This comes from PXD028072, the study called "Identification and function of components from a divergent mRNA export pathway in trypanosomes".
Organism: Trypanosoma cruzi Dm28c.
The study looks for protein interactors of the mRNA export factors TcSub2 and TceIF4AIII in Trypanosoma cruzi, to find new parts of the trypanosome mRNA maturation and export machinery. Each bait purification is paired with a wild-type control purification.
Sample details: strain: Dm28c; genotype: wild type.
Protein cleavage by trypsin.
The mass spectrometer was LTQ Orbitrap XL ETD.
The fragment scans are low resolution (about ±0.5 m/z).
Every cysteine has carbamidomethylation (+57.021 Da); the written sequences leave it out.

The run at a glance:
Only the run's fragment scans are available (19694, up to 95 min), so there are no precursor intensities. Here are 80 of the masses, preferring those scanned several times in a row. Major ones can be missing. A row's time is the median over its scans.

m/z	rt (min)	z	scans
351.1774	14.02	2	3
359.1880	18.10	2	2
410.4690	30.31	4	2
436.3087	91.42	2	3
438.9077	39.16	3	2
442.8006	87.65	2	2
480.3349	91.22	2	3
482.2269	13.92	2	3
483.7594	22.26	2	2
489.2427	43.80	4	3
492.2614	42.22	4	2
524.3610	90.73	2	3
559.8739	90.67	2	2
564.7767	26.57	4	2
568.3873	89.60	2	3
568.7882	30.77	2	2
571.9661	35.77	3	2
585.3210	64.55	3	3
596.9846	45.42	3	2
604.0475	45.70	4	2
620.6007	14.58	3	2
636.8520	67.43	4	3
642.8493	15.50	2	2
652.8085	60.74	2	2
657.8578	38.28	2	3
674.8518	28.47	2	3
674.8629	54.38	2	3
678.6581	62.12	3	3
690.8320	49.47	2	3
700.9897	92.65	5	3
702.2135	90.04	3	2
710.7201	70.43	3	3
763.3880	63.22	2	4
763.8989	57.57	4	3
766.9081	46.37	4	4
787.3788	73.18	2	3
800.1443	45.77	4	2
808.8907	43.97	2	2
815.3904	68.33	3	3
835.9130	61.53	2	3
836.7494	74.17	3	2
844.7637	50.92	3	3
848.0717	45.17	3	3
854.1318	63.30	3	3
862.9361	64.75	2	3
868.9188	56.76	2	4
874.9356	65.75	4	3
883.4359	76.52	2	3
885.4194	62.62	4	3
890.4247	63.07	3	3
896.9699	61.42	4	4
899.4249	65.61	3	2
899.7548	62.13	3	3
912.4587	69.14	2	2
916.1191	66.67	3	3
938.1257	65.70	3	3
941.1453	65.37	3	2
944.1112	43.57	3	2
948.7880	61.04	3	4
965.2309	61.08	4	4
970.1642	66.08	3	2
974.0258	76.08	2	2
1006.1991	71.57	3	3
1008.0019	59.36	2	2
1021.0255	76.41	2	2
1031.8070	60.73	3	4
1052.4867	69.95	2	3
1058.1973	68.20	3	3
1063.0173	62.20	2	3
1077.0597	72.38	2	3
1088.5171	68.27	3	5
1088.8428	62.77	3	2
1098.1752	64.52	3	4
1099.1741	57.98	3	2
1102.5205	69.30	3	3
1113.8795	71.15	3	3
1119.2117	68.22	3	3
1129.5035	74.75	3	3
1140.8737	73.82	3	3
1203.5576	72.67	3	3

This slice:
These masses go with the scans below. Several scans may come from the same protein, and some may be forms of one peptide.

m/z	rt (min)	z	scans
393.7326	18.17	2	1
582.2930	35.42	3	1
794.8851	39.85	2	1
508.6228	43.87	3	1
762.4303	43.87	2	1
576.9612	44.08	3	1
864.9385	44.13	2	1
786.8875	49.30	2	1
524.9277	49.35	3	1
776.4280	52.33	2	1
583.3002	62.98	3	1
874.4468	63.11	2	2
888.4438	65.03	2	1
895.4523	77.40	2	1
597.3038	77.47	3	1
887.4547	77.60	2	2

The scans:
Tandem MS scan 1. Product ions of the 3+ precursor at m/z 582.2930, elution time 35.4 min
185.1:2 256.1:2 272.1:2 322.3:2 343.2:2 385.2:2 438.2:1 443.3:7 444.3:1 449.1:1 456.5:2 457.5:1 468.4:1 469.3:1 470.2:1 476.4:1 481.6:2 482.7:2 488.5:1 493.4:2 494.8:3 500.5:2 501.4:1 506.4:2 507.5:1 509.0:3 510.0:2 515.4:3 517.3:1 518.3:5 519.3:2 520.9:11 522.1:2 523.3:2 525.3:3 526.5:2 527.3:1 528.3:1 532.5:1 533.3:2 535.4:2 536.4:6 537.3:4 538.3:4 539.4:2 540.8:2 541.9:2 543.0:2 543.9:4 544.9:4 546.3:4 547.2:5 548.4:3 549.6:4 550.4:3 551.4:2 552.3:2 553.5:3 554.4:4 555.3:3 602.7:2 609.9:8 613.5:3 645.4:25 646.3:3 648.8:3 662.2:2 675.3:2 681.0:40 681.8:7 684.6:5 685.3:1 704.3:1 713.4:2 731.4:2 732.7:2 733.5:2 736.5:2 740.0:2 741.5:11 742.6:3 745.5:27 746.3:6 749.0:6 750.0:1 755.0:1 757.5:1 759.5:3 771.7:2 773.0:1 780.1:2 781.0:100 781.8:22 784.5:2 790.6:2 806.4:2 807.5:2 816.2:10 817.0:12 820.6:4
Fragment annotation:
m/z 609.9: y10(2+)
m/z 645.4: y11(2+) +A
m/z 681.0: y12(2+) +A
m/z 781.0: y14(2+) +AE
m/z 520.9: y14(3+)
m/z 816.2: y15(2+) +A
m/z 185.1: b2 +LA
m/z 385.2: b4 +AE
m/z 745.5: y13(2+) or b8
Top candidate: LAAEAAM(ox)ADLESPQRR
Probability: 99%
Next best: -
Protein: Flagellum attachment zone protein 2 (C4B63_41g229, A0A2V2V5M8)

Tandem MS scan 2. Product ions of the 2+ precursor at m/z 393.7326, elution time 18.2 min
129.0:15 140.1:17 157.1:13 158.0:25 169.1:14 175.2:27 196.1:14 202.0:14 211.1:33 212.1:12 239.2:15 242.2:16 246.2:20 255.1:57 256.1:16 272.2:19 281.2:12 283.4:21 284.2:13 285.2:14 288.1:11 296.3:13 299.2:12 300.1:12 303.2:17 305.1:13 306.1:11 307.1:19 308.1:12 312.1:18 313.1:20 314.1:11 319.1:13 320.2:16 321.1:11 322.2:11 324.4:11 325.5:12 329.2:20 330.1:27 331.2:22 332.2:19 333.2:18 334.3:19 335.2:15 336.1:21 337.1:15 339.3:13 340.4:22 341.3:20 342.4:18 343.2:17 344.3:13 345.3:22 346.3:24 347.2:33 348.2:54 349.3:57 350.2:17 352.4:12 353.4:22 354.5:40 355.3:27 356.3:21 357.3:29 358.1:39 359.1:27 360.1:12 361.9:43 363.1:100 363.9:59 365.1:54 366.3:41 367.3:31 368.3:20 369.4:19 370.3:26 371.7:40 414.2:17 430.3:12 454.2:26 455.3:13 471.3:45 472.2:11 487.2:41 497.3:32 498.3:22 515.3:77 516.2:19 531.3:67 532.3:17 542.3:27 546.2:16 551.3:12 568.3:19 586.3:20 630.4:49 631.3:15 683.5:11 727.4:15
Fragment annotation:
m/z 175.2: y1 +R
m/z 272.2: y2 +P
m/z 430.3: y4 +GT
m/z 531.3: y5 +T
m/z 630.4: y6 +V
m/z 357.3: b3 +RVT
m/z 414.2: b4 +G
m/z 515.3: b5 +T
m/z 239.2: b2-17
m/z 339.3: b3-18
m/z 129.0: a1
m/z 329.2: a3
m/z 516.2: b5 iso1
m/z 532.3: y5 iso1
m/z 631.3: y6 iso1
Top candidate: RVTGTPR
Probability: 99%
Next best: -
Protein: Flagellum attachment zone protein 2 (C4B63_41g229, A0A2V2V5M8)

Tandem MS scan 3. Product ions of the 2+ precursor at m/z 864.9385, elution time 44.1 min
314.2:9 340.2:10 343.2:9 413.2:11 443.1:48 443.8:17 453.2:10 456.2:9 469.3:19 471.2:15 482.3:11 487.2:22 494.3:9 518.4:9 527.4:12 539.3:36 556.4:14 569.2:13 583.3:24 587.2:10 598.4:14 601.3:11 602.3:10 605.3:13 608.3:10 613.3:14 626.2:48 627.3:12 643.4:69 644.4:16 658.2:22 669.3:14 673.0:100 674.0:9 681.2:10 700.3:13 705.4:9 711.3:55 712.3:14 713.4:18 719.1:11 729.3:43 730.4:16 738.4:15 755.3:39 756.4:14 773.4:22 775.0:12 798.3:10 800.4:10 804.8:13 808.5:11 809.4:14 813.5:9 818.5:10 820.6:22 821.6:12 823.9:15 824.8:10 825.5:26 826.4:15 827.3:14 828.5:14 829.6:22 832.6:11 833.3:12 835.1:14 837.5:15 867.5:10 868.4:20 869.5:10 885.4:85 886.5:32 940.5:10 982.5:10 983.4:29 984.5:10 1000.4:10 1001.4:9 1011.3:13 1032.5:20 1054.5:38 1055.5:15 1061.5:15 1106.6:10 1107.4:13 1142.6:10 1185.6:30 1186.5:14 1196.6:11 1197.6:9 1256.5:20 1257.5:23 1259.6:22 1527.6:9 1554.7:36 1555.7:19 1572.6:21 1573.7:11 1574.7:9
Fragment annotation:
m/z 556.4: y4
m/z 643.4: y5 +S
m/z 885.4: y7 +LE
m/z 1000.4: y8 +D
m/z 673.0: y12(2+)
m/z 808.5: y15(2+) +AAE
m/z 456.2: b5
m/z 658.2: b7 +AM
m/z 729.3: b8 +A
m/z 1554.7: b15
m/z 314.2: y2-17
m/z 539.3: y4-17
m/z 755.3: y6-17
m/z 867.5: y7-18
m/z 868.4: y7-17
m/z 982.5: y8-18
m/z 983.4: y8-17
m/z 1054.5: y9-17
m/z 1185.6: y10-17
m/z 1256.5: y11-17
m/z 711.3: b8-18
m/z 527.4: b6 or y9-18(2+)
m/z 644.4: y5 iso1
m/z 712.3: b8-18 iso1
m/z 730.4: b8 iso1
m/z 756.4: y6-17 iso1
m/z 869.5: y7-17 iso1
m/z 886.5: y7 iso1
m/z 984.5: y8-17 iso1
m/z 1055.5: y9-17 iso1
m/z 1186.5: y10-17 iso1
m/z 1555.7: b15 iso1
Top candidate: LAAEAAMADLESPQRR
Probability: 99%
Next best: -
Protein: Flagellum attachment zone protein 2 (C4B63_41g229, A0A2V2V5M8)

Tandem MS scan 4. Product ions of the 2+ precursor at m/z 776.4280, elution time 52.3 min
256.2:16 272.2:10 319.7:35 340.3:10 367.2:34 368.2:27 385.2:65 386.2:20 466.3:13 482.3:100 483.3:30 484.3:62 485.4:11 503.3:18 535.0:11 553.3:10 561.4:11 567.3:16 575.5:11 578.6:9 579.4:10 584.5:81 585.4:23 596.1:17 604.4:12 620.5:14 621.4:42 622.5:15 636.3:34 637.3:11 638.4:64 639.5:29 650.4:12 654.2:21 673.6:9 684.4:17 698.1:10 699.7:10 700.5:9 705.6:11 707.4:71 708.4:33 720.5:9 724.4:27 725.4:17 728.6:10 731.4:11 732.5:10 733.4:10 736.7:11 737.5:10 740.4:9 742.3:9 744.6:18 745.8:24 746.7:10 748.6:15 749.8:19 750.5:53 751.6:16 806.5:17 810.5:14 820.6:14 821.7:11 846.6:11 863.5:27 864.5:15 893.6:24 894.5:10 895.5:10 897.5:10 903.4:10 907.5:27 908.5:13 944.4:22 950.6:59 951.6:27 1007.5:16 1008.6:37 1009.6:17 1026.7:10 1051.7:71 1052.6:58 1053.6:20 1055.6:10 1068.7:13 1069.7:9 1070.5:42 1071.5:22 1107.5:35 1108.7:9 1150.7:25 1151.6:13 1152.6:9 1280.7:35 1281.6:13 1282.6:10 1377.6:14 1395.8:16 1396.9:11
Fragment annotation:
m/z 272.2: y2 +PR
m/z 482.3: y4 +PL
m/z 638.4: y5 +R
m/z 1068.7: y9
m/z 535.0: y9(2+)
m/z 705.6: y12(2+) +LEV
m/z 256.2: b2 +(fo)-NL
m/z 484.3: b4 +EV
m/z 1070.5: b9
m/z 1280.7: b11 +PL
m/z 621.4: y5-17
m/z 750.5: y6-17
m/z 863.5: y7-17
m/z 950.6: y8-17
m/z 1051.7: y9-17
m/z 466.3: b4-18
m/z 567.3: b5-18
m/z 897.5: b8-17
m/z 367.2: b3-18 or y3-18
m/z 385.2: b3 or y3
m/z 584.5: y10(2+) or b10(2+)
m/z 483.3: y4 iso1
m/z 485.4: b4 iso1
m/z 622.5: y5-17 iso1
m/z 639.5: y5 iso1
m/z 751.6: y6-17 iso1
m/z 864.5: y7-17 iso1
m/z 951.6: y8-17 iso1
m/z 1052.6: y9-17 iso1
m/z 1069.7: y9 iso1
m/z 1071.5: b9 iso1
m/z 1281.6: b11 iso1
Top candidate: (fo)-NLEVTSIERPLPR
Probability: 90%
Next best: -
Protein: Flagellum attachment zone protein 2 (C4B63_41g229, A0A2V2V5M8)

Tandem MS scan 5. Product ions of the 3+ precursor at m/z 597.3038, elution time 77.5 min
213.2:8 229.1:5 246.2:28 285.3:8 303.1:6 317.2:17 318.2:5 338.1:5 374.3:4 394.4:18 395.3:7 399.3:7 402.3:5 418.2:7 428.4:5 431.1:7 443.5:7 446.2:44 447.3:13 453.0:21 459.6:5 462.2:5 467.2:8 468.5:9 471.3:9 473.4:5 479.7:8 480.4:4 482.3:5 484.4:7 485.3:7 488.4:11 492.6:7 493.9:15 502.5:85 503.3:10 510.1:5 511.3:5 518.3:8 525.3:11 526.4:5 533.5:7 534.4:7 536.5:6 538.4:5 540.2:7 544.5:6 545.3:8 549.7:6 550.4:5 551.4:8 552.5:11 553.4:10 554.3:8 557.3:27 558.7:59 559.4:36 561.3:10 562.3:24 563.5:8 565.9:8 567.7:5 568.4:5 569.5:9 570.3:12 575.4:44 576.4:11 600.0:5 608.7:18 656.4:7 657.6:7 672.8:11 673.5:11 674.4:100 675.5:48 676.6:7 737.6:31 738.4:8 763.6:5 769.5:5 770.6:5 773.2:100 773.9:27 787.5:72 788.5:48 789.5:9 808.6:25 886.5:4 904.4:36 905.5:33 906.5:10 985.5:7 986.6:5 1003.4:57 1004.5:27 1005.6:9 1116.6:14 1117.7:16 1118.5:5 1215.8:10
Fragment annotation:
m/z 246.2: y2 +AR
m/z 317.2: y3 +A
m/z 446.2: y4 +E
m/z 575.4: y5 +E
m/z 674.4: y6 +V
m/z 787.5: y7 +L
m/z 394.4: y7(2+)
m/z 886.5: y8 +V
m/z 418.2: b3 +(ac)-LFD
m/z 562.3: b5 +SG
m/z 904.4: b8 +LND
m/z 453.0: b8(2+)
m/z 1003.4: b9 +V
m/z 502.5: b9(2+)
m/z 1116.6: b10 +L
m/z 608.7: b11(2+) +V
m/z 672.8: b12(2+) +E
m/z 737.6: b13(2+) +E
m/z 773.2: b14(2+) +A
m/z 808.6: b15(2+) +A
m/z 428.4: y4-18
m/z 557.3: y5-18
m/z 656.4: y6-18
m/z 769.5: y7-18
m/z 285.3: b2-18
m/z 558.7: b10(2+) or y10(2+)
m/z 447.3: y4 iso1
m/z 563.5: b5 iso1
m/z 576.4: y5 iso1
m/z 675.5: y6 iso1
m/z 1004.5: b9 iso1
Top candidate: (ac)-LFDSGLNDVLVEEAAR
Probability: 85%
Next best: -
Protein: Flagellum attachment zone protein 2 (C4B63_41g229, A0A2V2V5M8)

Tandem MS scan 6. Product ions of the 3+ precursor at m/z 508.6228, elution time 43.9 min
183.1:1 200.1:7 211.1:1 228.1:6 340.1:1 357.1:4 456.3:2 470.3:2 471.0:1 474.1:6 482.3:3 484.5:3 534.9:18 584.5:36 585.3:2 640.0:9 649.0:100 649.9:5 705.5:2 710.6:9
Compared with scan 4, the neutral mass is about 27.99 Da lighter. Shared peaks include scan 4's y4 and y9(2+). Moved by the same mass: scan 4's b2 to 228.1, b4 to 456.3.
Fragment annotation:
m/z 482.3: y4
m/z 484.5: y8(2+)
m/z 534.9: y9(2+) +T
m/z 584.5: y10(2+) +V
m/z 649.0: y11(2+) +E
m/z 228.1: b2 +NL
m/z 357.1: b3 +E
m/z 456.3: b4 +V
m/z 640.0: y11-18(2+)
m/z 200.1: a2
Top candidate: NLEVTSIERPLPR
Probability: 99%
Next best: -
Protein: Flagellum attachment zone protein 2 (C4B63_41g229, A0A2V2V5M8)

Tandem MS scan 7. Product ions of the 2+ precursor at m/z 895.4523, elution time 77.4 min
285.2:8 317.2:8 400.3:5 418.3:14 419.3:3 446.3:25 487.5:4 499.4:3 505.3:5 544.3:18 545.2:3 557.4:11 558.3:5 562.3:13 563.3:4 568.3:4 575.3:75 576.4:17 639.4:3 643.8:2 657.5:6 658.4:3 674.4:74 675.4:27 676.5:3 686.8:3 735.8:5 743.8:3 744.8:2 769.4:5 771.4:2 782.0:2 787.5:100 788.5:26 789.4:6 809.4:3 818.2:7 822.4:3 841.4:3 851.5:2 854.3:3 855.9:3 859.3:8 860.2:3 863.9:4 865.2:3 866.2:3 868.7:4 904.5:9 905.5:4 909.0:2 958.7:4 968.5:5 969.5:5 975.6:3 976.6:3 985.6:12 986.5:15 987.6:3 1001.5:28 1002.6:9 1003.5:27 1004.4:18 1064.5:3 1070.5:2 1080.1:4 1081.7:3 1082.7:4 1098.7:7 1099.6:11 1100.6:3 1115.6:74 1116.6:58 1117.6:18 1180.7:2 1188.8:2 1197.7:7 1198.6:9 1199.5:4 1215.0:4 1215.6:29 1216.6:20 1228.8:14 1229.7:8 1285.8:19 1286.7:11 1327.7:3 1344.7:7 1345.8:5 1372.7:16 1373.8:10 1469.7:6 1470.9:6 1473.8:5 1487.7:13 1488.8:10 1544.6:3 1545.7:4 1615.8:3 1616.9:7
Same neutral mass as scan 5, in a different charge state and at about the same time. Recurring here: that scan's b5, b8, b9, y3, y4, y5, y6 and y7.
Fragment annotation:
m/z 317.2: y3 +AAR
m/z 446.3: y4 +E
m/z 575.3: y5 +E
m/z 674.4: y6 +V
m/z 787.5: y7 +L
m/z 1001.5: y9 +DV
m/z 1115.6: y10 +N
m/z 1228.8: y11 +L
m/z 1285.8: y12 +G
m/z 1372.7: y13 +S
m/z 1487.7: y14 +D
m/z 418.3: b3 +(ac)-LFD
m/z 505.3: b4 +S
m/z 562.3: b5 +G
m/z 675.4: b6 +L
m/z 789.4: b7 +N
m/z 904.5: b8 +D
m/z 1003.5: b9 +V
m/z 1215.6: b11 +LV
m/z 1344.7: b12 +E
m/z 1473.8: b13 +E
m/z 1615.8: b15 +AA
m/z 557.4: y5-18
m/z 769.4: y7-18
m/z 1469.7: y14-18
m/z 1616.9: y15-18
m/z 285.2: b2-18
m/z 400.3: b3-18
m/z 544.3: b5-18
m/z 771.4: b7-18
m/z 985.6: b9-18
m/z 986.5: b9-17
m/z 1099.6: b10-17
m/z 1197.7: b11-18
m/z 1198.6: b11-17
m/z 1327.7: b12-17
m/z 975.6: a9
m/z 419.3: b3 iso1
m/z 563.3: b5 iso1
m/z 576.4: y5 iso1
m/z 676.5: b6 iso1
m/z 788.5: y7 iso1
m/z 905.5: b8 iso1
m/z 987.6: b9-17 iso1
m/z 1002.6: y9 iso1
m/z 1004.4: b9 iso1
m/z 1100.6: b10-17 iso1
m/z 1199.5: b11-17 iso1
m/z 1216.6: b11 iso1
m/z 1229.7: y11 iso1
m/z 1286.7: y12 iso1
m/z 1345.8: b12 iso1
m/z 1373.8: y13 iso1
m/z 1470.9: y14-18 iso1
m/z 1488.8: y14 iso1
Top candidate: (ac)-LFDSGLNDVLVEEAAR
Probability: 85%
Next best: -
Protein: Flagellum attachment zone protein 2 (C4B63_41g229, A0A2V2V5M8)

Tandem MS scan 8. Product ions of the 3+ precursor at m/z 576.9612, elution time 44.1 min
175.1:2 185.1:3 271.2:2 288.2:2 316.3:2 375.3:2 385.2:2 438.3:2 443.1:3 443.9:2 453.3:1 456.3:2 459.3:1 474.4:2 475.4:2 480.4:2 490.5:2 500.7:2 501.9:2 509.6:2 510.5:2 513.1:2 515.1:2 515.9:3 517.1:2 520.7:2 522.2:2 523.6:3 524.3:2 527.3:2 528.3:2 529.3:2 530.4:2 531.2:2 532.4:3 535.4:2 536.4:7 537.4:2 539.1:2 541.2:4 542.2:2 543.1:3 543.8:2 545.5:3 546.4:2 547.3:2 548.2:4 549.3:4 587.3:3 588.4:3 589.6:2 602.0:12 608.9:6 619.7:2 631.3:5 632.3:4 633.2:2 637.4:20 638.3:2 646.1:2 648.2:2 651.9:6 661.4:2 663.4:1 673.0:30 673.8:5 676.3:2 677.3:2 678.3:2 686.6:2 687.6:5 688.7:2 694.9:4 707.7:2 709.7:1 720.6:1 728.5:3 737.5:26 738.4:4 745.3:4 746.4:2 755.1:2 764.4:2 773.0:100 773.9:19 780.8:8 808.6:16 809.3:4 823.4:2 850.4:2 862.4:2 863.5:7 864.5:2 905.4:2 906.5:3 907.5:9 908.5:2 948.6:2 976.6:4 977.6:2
The same neutral mass as scan 3, in a different charge state and at about the same time. Recurring here: that scan's b5, y12(2+) and y15(2+).
Fragment annotation:
m/z 536.4: y9(2+)
m/z 602.0: y10(2+) +M
m/z 637.4: y11(2+) +A
m/z 673.0: y12(2+) +A
m/z 737.5: y13(2+) +E
m/z 773.0: y14(2+) +A
m/z 808.6: y15(2+) +A
m/z 185.1: b2 +LA
m/z 456.3: b5 +AEA
m/z 527.3: b6 +A
Top candidate: LAAEAAMADLESPQRR
Probability: 99%
Next best: -
Protein: Flagellum attachment zone protein 2 (C4B63_41g229, A0A2V2V5M8)

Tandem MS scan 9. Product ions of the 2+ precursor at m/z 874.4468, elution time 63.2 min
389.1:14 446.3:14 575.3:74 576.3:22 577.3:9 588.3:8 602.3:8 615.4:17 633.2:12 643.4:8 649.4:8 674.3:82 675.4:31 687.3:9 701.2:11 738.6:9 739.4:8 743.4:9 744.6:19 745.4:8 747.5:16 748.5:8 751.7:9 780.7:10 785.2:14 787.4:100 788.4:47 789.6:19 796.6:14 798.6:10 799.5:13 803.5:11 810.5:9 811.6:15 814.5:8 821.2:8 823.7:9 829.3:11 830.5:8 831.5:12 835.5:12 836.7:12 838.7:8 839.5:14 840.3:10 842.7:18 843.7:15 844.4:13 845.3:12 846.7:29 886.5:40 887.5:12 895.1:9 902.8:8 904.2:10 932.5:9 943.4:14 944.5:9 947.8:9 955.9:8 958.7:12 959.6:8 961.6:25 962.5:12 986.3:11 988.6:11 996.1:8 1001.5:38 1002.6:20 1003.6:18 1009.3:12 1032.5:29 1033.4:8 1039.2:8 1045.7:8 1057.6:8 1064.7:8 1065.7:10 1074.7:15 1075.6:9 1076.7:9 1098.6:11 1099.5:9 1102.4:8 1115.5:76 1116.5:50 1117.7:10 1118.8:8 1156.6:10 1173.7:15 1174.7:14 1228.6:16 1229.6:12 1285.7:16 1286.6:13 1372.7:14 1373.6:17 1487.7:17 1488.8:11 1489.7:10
Relative to scan 5, this peptide measures about 42.01 Da lighter. The peaks in common include that scan's y4, y5, y6, y7 and y8.
Fragment annotation:
m/z 446.3: y4
m/z 575.3: y5 +E
m/z 674.3: y6 +V
m/z 787.4: y7 +L
m/z 886.5: y8 +V
m/z 1001.5: y9 +D
m/z 1115.5: y10 +N
m/z 1228.6: y11 +L
m/z 1285.7: y12 +G
m/z 643.4: y12(2+)
m/z 1372.7: y13 +S
m/z 1487.7: y14 +D
m/z 744.6: y14(2+)
m/z 633.2: b6
m/z 747.5: b7 +N
m/z 844.4: b8-18
m/z 943.4: b9-18
m/z 1057.6: b10-17
m/z 1156.6: b11-17
m/z 576.3: y5 iso1
m/z 675.4: y6 iso1
m/z 748.5: b7 iso1
m/z 788.4: y7 iso1
m/z 887.5: y8 iso1
m/z 944.5: b9-18 iso1
m/z 1002.6: y9 iso1
m/z 1116.5: y10 iso1
m/z 1229.6: y11 iso1
m/z 1286.6: y12 iso1
m/z 1488.8: y14 iso1
Top candidate: LFDSGLNDVLVEEAAR
Probability: 99%
Next best: -
Protein: Flagellum attachment zone protein 2 (C4B63_41g229, A0A2V2V5M8)

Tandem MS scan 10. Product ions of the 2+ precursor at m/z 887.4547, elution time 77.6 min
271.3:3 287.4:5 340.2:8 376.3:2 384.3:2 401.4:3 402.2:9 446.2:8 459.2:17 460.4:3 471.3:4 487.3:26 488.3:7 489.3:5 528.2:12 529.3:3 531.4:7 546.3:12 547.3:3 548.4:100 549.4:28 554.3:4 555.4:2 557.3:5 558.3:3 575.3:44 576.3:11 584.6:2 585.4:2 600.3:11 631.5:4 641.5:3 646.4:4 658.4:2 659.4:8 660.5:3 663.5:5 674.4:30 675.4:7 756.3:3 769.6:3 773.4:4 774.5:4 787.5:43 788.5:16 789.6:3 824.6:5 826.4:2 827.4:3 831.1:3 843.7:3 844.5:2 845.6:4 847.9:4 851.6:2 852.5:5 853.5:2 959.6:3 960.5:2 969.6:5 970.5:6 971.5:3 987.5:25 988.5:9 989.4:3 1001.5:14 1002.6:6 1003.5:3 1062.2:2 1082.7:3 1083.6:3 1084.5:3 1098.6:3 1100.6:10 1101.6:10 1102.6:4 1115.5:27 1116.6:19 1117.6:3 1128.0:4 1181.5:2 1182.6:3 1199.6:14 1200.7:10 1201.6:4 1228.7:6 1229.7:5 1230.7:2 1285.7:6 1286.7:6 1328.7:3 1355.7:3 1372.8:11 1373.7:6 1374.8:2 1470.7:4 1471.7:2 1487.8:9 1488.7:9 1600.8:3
Compared with scan 9, the neutral mass is about 26.02 Da heavier. Shared peaks include scan 9's y6, y7, y9, y10, y11, y12, y13 and y14. Moved by the same mass: scan 9's b6 to 659.4, b7 to 773.4.
Fragment annotation:
m/z 446.2: y4
m/z 575.3: y5 +E
m/z 674.4: y6 +V
m/z 787.5: y7 +L
m/z 1001.5: y9 +DV
m/z 1115.5: y10 +N
m/z 1228.7: y11 +L
m/z 1285.7: y12 +G
m/z 1372.8: y13 +S
m/z 1487.8: y14 +D
m/z 402.2: b3 +(+26)-LFD
m/z 489.3: b4 +S
m/z 546.3: b5 +G
m/z 659.4: b6 +L
m/z 773.4: b7 +N
m/z 987.5: b9 +DV
m/z 1100.6: b10 +L
m/z 1199.6: b11 +V
m/z 1328.7: b12 +E
m/z 557.3: y5-18
m/z 1098.6: y10-17
m/z 1355.7: y13-17
m/z 1470.7: y14-17
m/z 384.3: b3-18
m/z 471.3: b4-18
m/z 528.2: b5-18
m/z 641.5: b6-18
m/z 756.3: b7-17
m/z 969.6: b9-18
m/z 970.5: b9-17
m/z 1082.7: b10-18
m/z 1182.6: b11-17
m/z 529.3: b5-18 iso1
m/z 547.3: b5 iso1
m/z 576.3: y5 iso1
m/z 660.5: b6 iso1
m/z 675.4: y6 iso1
m/z 788.5: y7 iso1
m/z 971.5: b9-17 iso1
m/z 988.5: b9 iso1
m/z 1002.6: y9 iso1
m/z 1116.6: y10 iso1
m/z 1200.7: b11 iso1
m/z 1229.7: y11 iso1
m/z 1286.7: y12 iso1
m/z 1373.7: y13 iso1
m/z 1471.7: y14-17 iso1
m/z 1488.7: y14 iso1
Top candidate: (+26)-LFDSGLNDVLVEEAAR
Probability: 70%
Next best: -
Protein: Flagellum attachment zone protein 2 (C4B63_41g229, A0A2V2V5M8), if the peptide is right

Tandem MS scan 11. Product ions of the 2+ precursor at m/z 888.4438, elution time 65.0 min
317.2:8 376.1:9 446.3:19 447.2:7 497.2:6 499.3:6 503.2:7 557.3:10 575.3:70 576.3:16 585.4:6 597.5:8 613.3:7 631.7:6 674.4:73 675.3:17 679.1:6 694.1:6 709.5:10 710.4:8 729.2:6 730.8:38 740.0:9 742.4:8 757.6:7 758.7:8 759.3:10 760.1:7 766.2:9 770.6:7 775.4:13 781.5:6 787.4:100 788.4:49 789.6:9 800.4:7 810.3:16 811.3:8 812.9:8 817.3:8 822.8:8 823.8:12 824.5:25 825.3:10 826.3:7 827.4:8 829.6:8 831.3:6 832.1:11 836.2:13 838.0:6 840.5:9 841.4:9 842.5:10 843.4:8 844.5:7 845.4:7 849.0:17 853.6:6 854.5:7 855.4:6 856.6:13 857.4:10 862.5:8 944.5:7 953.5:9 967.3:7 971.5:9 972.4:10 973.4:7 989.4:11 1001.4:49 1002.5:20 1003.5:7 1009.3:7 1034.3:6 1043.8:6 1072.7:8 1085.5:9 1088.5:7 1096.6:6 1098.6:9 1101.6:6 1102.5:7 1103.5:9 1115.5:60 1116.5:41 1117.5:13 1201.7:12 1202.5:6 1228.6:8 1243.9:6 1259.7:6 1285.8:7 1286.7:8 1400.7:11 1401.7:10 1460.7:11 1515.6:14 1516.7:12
Relative to scan 9, the neutral mass is about 27.99 Da heavier. The peaks in common include that scan's y4, y5, y6, y7, y9, y10, y11 and y12. Moved by the same mass, divided by the ion's charge: scan 9's b7 to 775.4, y13 to 1400.7, y14 to 1515.6, y14(2+) to 758.7.
Fragment annotation:
m/z 317.2: y3 +AAR
m/z 446.3: y4 +E
m/z 575.3: y5 +E
m/z 674.4: y6 +V
m/z 787.4: y7 +L
m/z 1001.4: y9 +DV
m/z 1115.5: y10 +N
m/z 1228.6: y11 +L
m/z 1285.8: y12 +G
m/z 1400.7: y13 +S(fo)
m/z 1515.6: y14 +D
m/z 758.7: y14(2+)
m/z 832.1: y15(2+) +F
m/z 376.1: b3 +LFD
m/z 775.4: b7
m/z 989.4: b9 +DV
m/z 1102.5: b10 +L
m/z 1201.7: b11 +V
m/z 557.3: y5-18
m/z 971.5: b9-18
m/z 972.4: b9-17
m/z 1085.5: b10-17
m/z 862.5: a8
m/z 447.2: y4 iso1
m/z 576.3: y5 iso1
m/z 675.3: y6 iso1
m/z 788.4: y7 iso1
m/z 973.4: b9-17 iso1
m/z 1002.5: y9 iso1
m/z 1116.5: y10 iso1
m/z 1401.7: y13 iso1
m/z 1516.7: y14 iso1
Top candidate: LFDS(fo)GLNDVLVEEAAR
Probability: 90%
Next best: -
Protein: Flagellum attachment zone protein 2 (C4B63_41g229, A0A2V2V5M8)

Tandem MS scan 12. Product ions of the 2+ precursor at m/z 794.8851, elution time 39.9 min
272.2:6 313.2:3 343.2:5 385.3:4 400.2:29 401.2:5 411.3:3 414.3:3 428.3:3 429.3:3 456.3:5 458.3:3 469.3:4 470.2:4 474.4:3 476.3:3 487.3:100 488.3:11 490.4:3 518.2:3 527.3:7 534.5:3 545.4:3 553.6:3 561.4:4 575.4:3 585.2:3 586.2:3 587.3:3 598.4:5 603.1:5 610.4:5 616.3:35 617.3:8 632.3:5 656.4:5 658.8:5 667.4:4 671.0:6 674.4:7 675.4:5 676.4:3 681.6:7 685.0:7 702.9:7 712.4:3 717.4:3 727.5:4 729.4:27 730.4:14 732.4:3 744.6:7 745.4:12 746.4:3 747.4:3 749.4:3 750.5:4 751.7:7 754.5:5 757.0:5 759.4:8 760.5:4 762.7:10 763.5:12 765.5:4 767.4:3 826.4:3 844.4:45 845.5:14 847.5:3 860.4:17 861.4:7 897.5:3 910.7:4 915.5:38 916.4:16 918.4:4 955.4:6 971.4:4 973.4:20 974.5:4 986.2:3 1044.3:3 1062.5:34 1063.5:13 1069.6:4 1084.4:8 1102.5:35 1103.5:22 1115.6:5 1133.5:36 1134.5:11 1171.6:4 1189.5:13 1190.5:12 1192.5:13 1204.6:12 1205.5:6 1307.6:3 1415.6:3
Fragment annotation:
m/z 400.2: y3 +PQR
m/z 487.3: y4 +S
m/z 616.3: y5 +E
m/z 729.4: y6 +L
m/z 844.4: y7 +D
m/z 915.5: y8 +A
m/z 1062.5: y9 +M(ox)
m/z 1133.5: y10 +A
m/z 1204.6: y11 +A
m/z 385.3: b4
m/z 456.3: b5 +A
m/z 527.3: b6 +A
m/z 674.4: b7 +M(ox)
m/z 745.4: b8 +A
m/z 860.4: b9 +D
m/z 973.4: b10 +L
m/z 1102.5: b11 +E
m/z 1189.5: b12 +S
m/z 469.3: y4-18
m/z 712.4: y6-17
m/z 826.4: y7-18
m/z 897.5: y8-18
m/z 1115.6: y10-18
m/z 955.4: b10-18
m/z 1084.4: b11-18
m/z 1171.6: b12-18
m/z 428.3: a5
m/z 717.4: a8
m/z 401.2: y3 iso1
m/z 488.3: y4 iso1
m/z 617.3: y5 iso1
m/z 730.4: y6 iso1
m/z 746.4: b8 iso1
m/z 845.5: y7 iso1
m/z 861.4: b9 iso1
m/z 916.4: y8 iso1
m/z 974.5: b10 iso1
m/z 1063.5: y9 iso1
m/z 1103.5: b11 iso1
m/z 1134.5: y10 iso1
m/z 1190.5: b12 iso1
m/z 1205.5: y11 iso1
Top candidate: LAAEAAM(ox)ADLESPQR
Probability: 99%
Next best: -
Protein: Flagellum attachment zone protein 2 (C4B63_41g229, A0A2V2V5M8)

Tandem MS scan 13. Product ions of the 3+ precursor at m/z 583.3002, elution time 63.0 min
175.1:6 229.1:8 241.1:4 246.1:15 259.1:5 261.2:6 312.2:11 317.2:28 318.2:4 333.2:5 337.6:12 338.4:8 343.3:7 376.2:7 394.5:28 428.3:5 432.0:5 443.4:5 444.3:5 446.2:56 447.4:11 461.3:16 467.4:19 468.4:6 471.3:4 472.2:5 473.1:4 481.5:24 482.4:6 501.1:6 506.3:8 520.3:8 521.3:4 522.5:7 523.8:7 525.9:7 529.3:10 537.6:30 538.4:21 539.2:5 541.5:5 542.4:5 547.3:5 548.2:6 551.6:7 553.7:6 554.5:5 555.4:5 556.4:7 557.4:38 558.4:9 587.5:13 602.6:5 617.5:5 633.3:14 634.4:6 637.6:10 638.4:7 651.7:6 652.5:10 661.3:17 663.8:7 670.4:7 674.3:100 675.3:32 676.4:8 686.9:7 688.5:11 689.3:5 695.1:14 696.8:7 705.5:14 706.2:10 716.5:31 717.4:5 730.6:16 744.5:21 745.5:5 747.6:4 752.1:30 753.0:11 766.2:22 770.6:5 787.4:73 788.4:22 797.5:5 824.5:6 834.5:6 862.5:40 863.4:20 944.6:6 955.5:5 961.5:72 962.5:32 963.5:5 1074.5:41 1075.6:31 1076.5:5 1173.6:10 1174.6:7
Same neutral mass as scan 9, at another charge and at about the same time. The peaks in common include scan 9's b6, y4, y6, y7 and y14(2+).
Fragment annotation:
m/z 175.1: y1 +R
m/z 246.1: y2 +A
m/z 317.2: y3 +A
m/z 446.2: y4 +E
m/z 674.3: y6 +VE
m/z 337.6: y6(2+)
m/z 787.4: y7 +L
m/z 394.5: y7(2+)
m/z 686.9: y13(2+)
m/z 744.5: y14(2+) +D
m/z 261.2: b2 +LF
m/z 376.2: b3 +D
m/z 520.3: b5 +SG
m/z 633.3: b6 +L
m/z 862.5: b8 +ND
m/z 961.5: b9 +V
m/z 481.5: b9(2+)
m/z 1074.5: b10 +L
m/z 537.6: b10(2+)
m/z 1173.6: b11 +V
m/z 587.5: b11(2+)
m/z 716.5: b13(2+) +EE
m/z 752.1: b14(2+) +A
m/z 229.1: y2-17
m/z 428.3: y4-18
m/z 447.4: y4 iso1
m/z 675.3: y6 iso1
m/z 788.4: y7 iso1
m/z 863.4: b8 iso1
m/z 962.5: b9 iso1
m/z 1075.6: b10 iso1
m/z 1174.6: b11 iso1
Top candidate: LFDSGLNDVLVEEAAR
Probability: 99%
Next best: -
Protein: Flagellum attachment zone protein 2 (C4B63_41g229, A0A2V2V5M8)

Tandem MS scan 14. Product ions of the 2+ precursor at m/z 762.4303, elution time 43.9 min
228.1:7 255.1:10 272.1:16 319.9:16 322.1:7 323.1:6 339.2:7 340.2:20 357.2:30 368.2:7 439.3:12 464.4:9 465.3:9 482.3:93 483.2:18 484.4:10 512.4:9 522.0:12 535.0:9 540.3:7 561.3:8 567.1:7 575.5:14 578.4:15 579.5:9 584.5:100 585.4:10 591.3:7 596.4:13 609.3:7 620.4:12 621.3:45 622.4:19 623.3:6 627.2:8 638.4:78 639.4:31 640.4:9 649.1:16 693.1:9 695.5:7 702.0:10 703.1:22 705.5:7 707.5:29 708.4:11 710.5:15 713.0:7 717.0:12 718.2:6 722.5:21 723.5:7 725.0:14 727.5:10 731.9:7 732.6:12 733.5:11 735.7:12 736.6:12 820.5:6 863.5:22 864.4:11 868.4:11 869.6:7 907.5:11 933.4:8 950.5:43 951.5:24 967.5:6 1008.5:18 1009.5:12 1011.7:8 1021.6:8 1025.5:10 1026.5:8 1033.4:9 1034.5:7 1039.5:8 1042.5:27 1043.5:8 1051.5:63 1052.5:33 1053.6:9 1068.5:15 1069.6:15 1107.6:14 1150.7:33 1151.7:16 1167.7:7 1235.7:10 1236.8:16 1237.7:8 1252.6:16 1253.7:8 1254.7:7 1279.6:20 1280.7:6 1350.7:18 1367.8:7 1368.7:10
Same neutral mass as scan 6, at another charge and at about the same time. The peaks in common include scan 6's b2, b3, y4, y9(2+), y10(2+) and y11(2+).
Fragment annotation:
m/z 272.1: y2 +PR
m/z 482.3: y4 +PL
m/z 638.4: y5 +R
m/z 967.5: y8 +SIE
m/z 1068.5: y9 +T
m/z 535.0: y9(2+)
m/z 1167.7: y10 +V
m/z 584.5: y10(2+)
m/z 649.1: y11(2+) +E
m/z 705.5: y12(2+) +L
m/z 228.1: b2 +NL
m/z 357.2: b3 +E
m/z 1042.5: b9
m/z 1252.6: b11 +PL
m/z 255.1: y2-17
m/z 368.2: y3-17
m/z 465.3: y4-17
m/z 620.4: y5-18
m/z 621.3: y5-17
m/z 863.5: y7-17
m/z 950.5: y8-17
m/z 1051.5: y9-17
m/z 1279.6: y11-17
m/z 339.2: b3-18
m/z 340.2: b3-17
m/z 439.3: b4-17
m/z 540.3: b5-17
m/z 627.2: b6-17
m/z 868.4: b8-18
m/z 1025.5: b9-17
m/z 1235.7: b11-17
m/z 483.2: y4 iso1
m/z 622.4: y5-17 iso1
m/z 639.4: y5 iso1
m/z 864.4: y7-17 iso1
m/z 869.6: b8-18 iso1
m/z 951.5: y8-17 iso1
m/z 1026.5: b9-17 iso1
m/z 1043.5: b9 iso1
m/z 1052.5: y9-17 iso1
m/z 1253.7: b11 iso1
m/z 1280.7: y11-17 iso1
Top candidate: NLEVTSIERPLPR
Probability: 99%
Next best: -
Protein: Flagellum attachment zone protein 2 (C4B63_41g229, A0A2V2V5M8)

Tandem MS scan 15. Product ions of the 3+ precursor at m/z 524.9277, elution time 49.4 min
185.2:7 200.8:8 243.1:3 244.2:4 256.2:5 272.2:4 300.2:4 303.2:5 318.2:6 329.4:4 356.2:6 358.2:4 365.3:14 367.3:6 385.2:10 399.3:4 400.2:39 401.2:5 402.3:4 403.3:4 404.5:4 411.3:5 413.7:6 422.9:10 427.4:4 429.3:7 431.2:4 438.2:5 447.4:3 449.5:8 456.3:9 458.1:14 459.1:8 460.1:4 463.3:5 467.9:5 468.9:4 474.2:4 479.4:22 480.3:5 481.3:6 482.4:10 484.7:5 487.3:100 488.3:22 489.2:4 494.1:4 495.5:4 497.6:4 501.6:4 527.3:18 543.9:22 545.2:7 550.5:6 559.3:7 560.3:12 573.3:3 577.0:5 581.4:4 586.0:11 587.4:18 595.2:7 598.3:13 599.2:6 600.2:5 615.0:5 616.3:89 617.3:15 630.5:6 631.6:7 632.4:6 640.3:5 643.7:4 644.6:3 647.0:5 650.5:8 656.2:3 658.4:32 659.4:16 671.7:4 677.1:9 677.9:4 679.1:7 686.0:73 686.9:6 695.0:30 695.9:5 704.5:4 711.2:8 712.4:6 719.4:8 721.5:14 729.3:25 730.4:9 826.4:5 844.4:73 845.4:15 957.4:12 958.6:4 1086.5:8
Against scan 12, the neutral mass is about 15.99 Da lighter. The peaks in common include scan 12's b4, b5, b6, y3, y4 and y5. Moved by the same mass: that scan's b7 to 658.4, b10 to 957.4, b11 to 1086.5.
Fragment annotation:
m/z 303.2: y2 +QR
m/z 400.2: y3 +P
m/z 487.3: y4 +S
m/z 616.3: y5 +E
m/z 458.1: y8(2+) +ADL
m/z 559.3: y10(2+) +AM
m/z 695.0: y13(2+) +AEA
m/z 185.2: b2 +LA
m/z 256.2: b3 +A
m/z 385.2: b4 +E
m/z 456.3: b5 +A
m/z 527.3: b6 +A
m/z 658.4: b7 +M
m/z 957.4: b10 +ADL
m/z 479.4: b10(2+)
m/z 1086.5: b11 +E
m/z 543.9: b11(2+)
m/z 587.4: b12(2+) +S
m/z 598.3: y5-18
m/z 586.0: y11-18(2+)
m/z 650.5: y12-18(2+)
m/z 686.0: y13-18(2+)
m/z 721.5: y14-18(2+)
m/z 438.2: b5-18
m/z 365.3: b8(2+) or y6(2+)
m/z 422.9: y7(2+) or b9(2+)
m/z 729.3: y6 or b8
m/z 844.4: y7 or b9
m/z 401.2: y3 iso1
m/z 488.3: y4 iso1
m/z 617.3: y5 iso1
m/z 958.6: b10 iso1
Top candidate: LAAEAAMADLESPQR
Probability: 99%
Next best: -
Protein: Flagellum attachment zone protein 2 (C4B63_41g229, A0A2V2V5M8)

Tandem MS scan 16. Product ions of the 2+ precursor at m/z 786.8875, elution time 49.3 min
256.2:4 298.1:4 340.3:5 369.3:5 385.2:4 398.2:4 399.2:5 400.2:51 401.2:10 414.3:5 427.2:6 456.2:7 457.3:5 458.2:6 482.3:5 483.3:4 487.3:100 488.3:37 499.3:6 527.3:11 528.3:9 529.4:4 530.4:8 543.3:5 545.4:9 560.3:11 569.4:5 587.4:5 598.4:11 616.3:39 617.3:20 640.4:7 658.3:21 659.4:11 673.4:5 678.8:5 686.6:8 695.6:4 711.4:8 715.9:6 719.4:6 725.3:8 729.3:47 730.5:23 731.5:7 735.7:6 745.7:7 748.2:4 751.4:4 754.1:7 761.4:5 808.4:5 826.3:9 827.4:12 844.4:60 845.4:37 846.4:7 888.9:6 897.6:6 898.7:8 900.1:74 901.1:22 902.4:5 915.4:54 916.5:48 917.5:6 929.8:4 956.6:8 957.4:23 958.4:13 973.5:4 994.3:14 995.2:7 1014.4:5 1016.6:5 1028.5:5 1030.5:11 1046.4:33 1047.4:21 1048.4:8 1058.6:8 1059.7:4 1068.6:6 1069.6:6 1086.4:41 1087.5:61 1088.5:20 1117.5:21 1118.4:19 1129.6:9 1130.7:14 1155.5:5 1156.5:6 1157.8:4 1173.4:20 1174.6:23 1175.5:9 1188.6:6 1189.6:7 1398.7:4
Same neutral mass as scan 15, at another charge and at about the same time. Shared peaks include scan 15's b6, b7, b10, b11, y3, y4, y5 and y8(2+).
Fragment annotation:
m/z 400.2: y3 +PQR
m/z 487.3: y4 +S
m/z 616.3: y5 +E
m/z 844.4: y7 +DL
m/z 915.4: y8 +A
m/z 458.2: y8(2+)
m/z 1046.4: y9 +M
m/z 1117.5: y10 +A
m/z 1188.6: y11 +A
m/z 256.2: b3 +LAA
m/z 385.2: b4 +E
m/z 456.2: b5 +A
m/z 527.3: b6 +A
m/z 658.3: b7 +M
m/z 957.4: b10 +ADL
m/z 1086.4: b11 +E
m/z 1398.7: b14 +SPQ
m/z 598.4: y5-18
m/z 827.4: y7-17
m/z 1028.5: y9-18
m/z 826.3: b9-18
m/z 1068.6: b11-18
m/z 1155.5: b12-18
m/z 499.3: a6
m/z 711.4: b8-18 or y6-18
m/z 729.3: y6 or b8
m/z 401.2: y3 iso1
m/z 488.3: y4 iso1
m/z 617.3: y5 iso1
m/z 845.4: y7 iso1
m/z 958.4: b10 iso1
m/z 1047.4: y9 iso1
m/z 1118.4: y10 iso1
Top candidate: LAAEAAMADLESPQR
Probability: 99%
Next best: -
Protein: Flagellum attachment zone protein 2 (C4B63_41g229, A0A2V2V5M8)

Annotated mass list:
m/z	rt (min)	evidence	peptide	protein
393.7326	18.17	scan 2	RVTGTPR	Flagellum attachment zone protein 2 (A0A2V2V5M8)
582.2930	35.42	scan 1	LAAEAAM(ox)ADLESPQRR	Flagellum attachment zone protein 2 (A0A2V2V5M8)
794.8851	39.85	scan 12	LAAEAAM(ox)ADLESPQR	Flagellum attachment zone protein 2 (A0A2V2V5M8)
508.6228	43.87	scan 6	NLEVTSIERPLPR	Flagellum attachment zone protein 2 (A0A2V2V5M8)
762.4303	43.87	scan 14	NLEVTSIERPLPR	Flagellum attachment zone protein 2 (A0A2V2V5M8)
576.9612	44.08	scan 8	LAAEAAMADLESPQRR	Flagellum attachment zone protein 2 (A0A2V2V5M8)
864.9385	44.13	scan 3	LAAEAAMADLESPQRR	Flagellum attachment zone protein 2 (A0A2V2V5M8)
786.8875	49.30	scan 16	LAAEAAMADLESPQR	Flagellum attachment zone protein 2 (A0A2V2V5M8)
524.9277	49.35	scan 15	LAAEAAMADLESPQR	Flagellum attachment zone protein 2 (A0A2V2V5M8)
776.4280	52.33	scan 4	(fo)-NLEVTSIERPLPR	Flagellum attachment zone protein 2 (A0A2V2V5M8)
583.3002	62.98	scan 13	LFDSGLNDVLVEEAAR	Flagellum attachment zone protein 2 (A0A2V2V5M8)
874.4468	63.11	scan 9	LFDSGLNDVLVEEAAR	Flagellum attachment zone protein 2 (A0A2V2V5M8)
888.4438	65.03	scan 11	LFDS(fo)GLNDVLVEEAAR	Flagellum attachment zone protein 2 (A0A2V2V5M8)
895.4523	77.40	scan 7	(ac)-LFDSGLNDVLVEEAAR	Flagellum attachment zone protein 2 (A0A2V2V5M8)
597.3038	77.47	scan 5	(ac)-LFDSGLNDVLVEEAAR	Flagellum attachment zone protein 2 (A0A2V2V5M8)
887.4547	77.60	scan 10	(+26)-LFDSGLNDVLVEEAAR (uncertain)	Flagellum attachment zone protein 2 (A0A2V2V5M8), if the peptide is right

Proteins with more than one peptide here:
- Scans 1, 2, 3, 4, 5, 6, 7, 8, 9, 11, 12, 13, 14, 15 and 16: 5 peptides of Flagellum attachment zone protein 2 (C4B63_41g229, A0A2V2V5M8). These scans cover residues 1242-1273, 1275-1281 and 1317-1329 of its 1420 residues. Scan 10 may belong here too.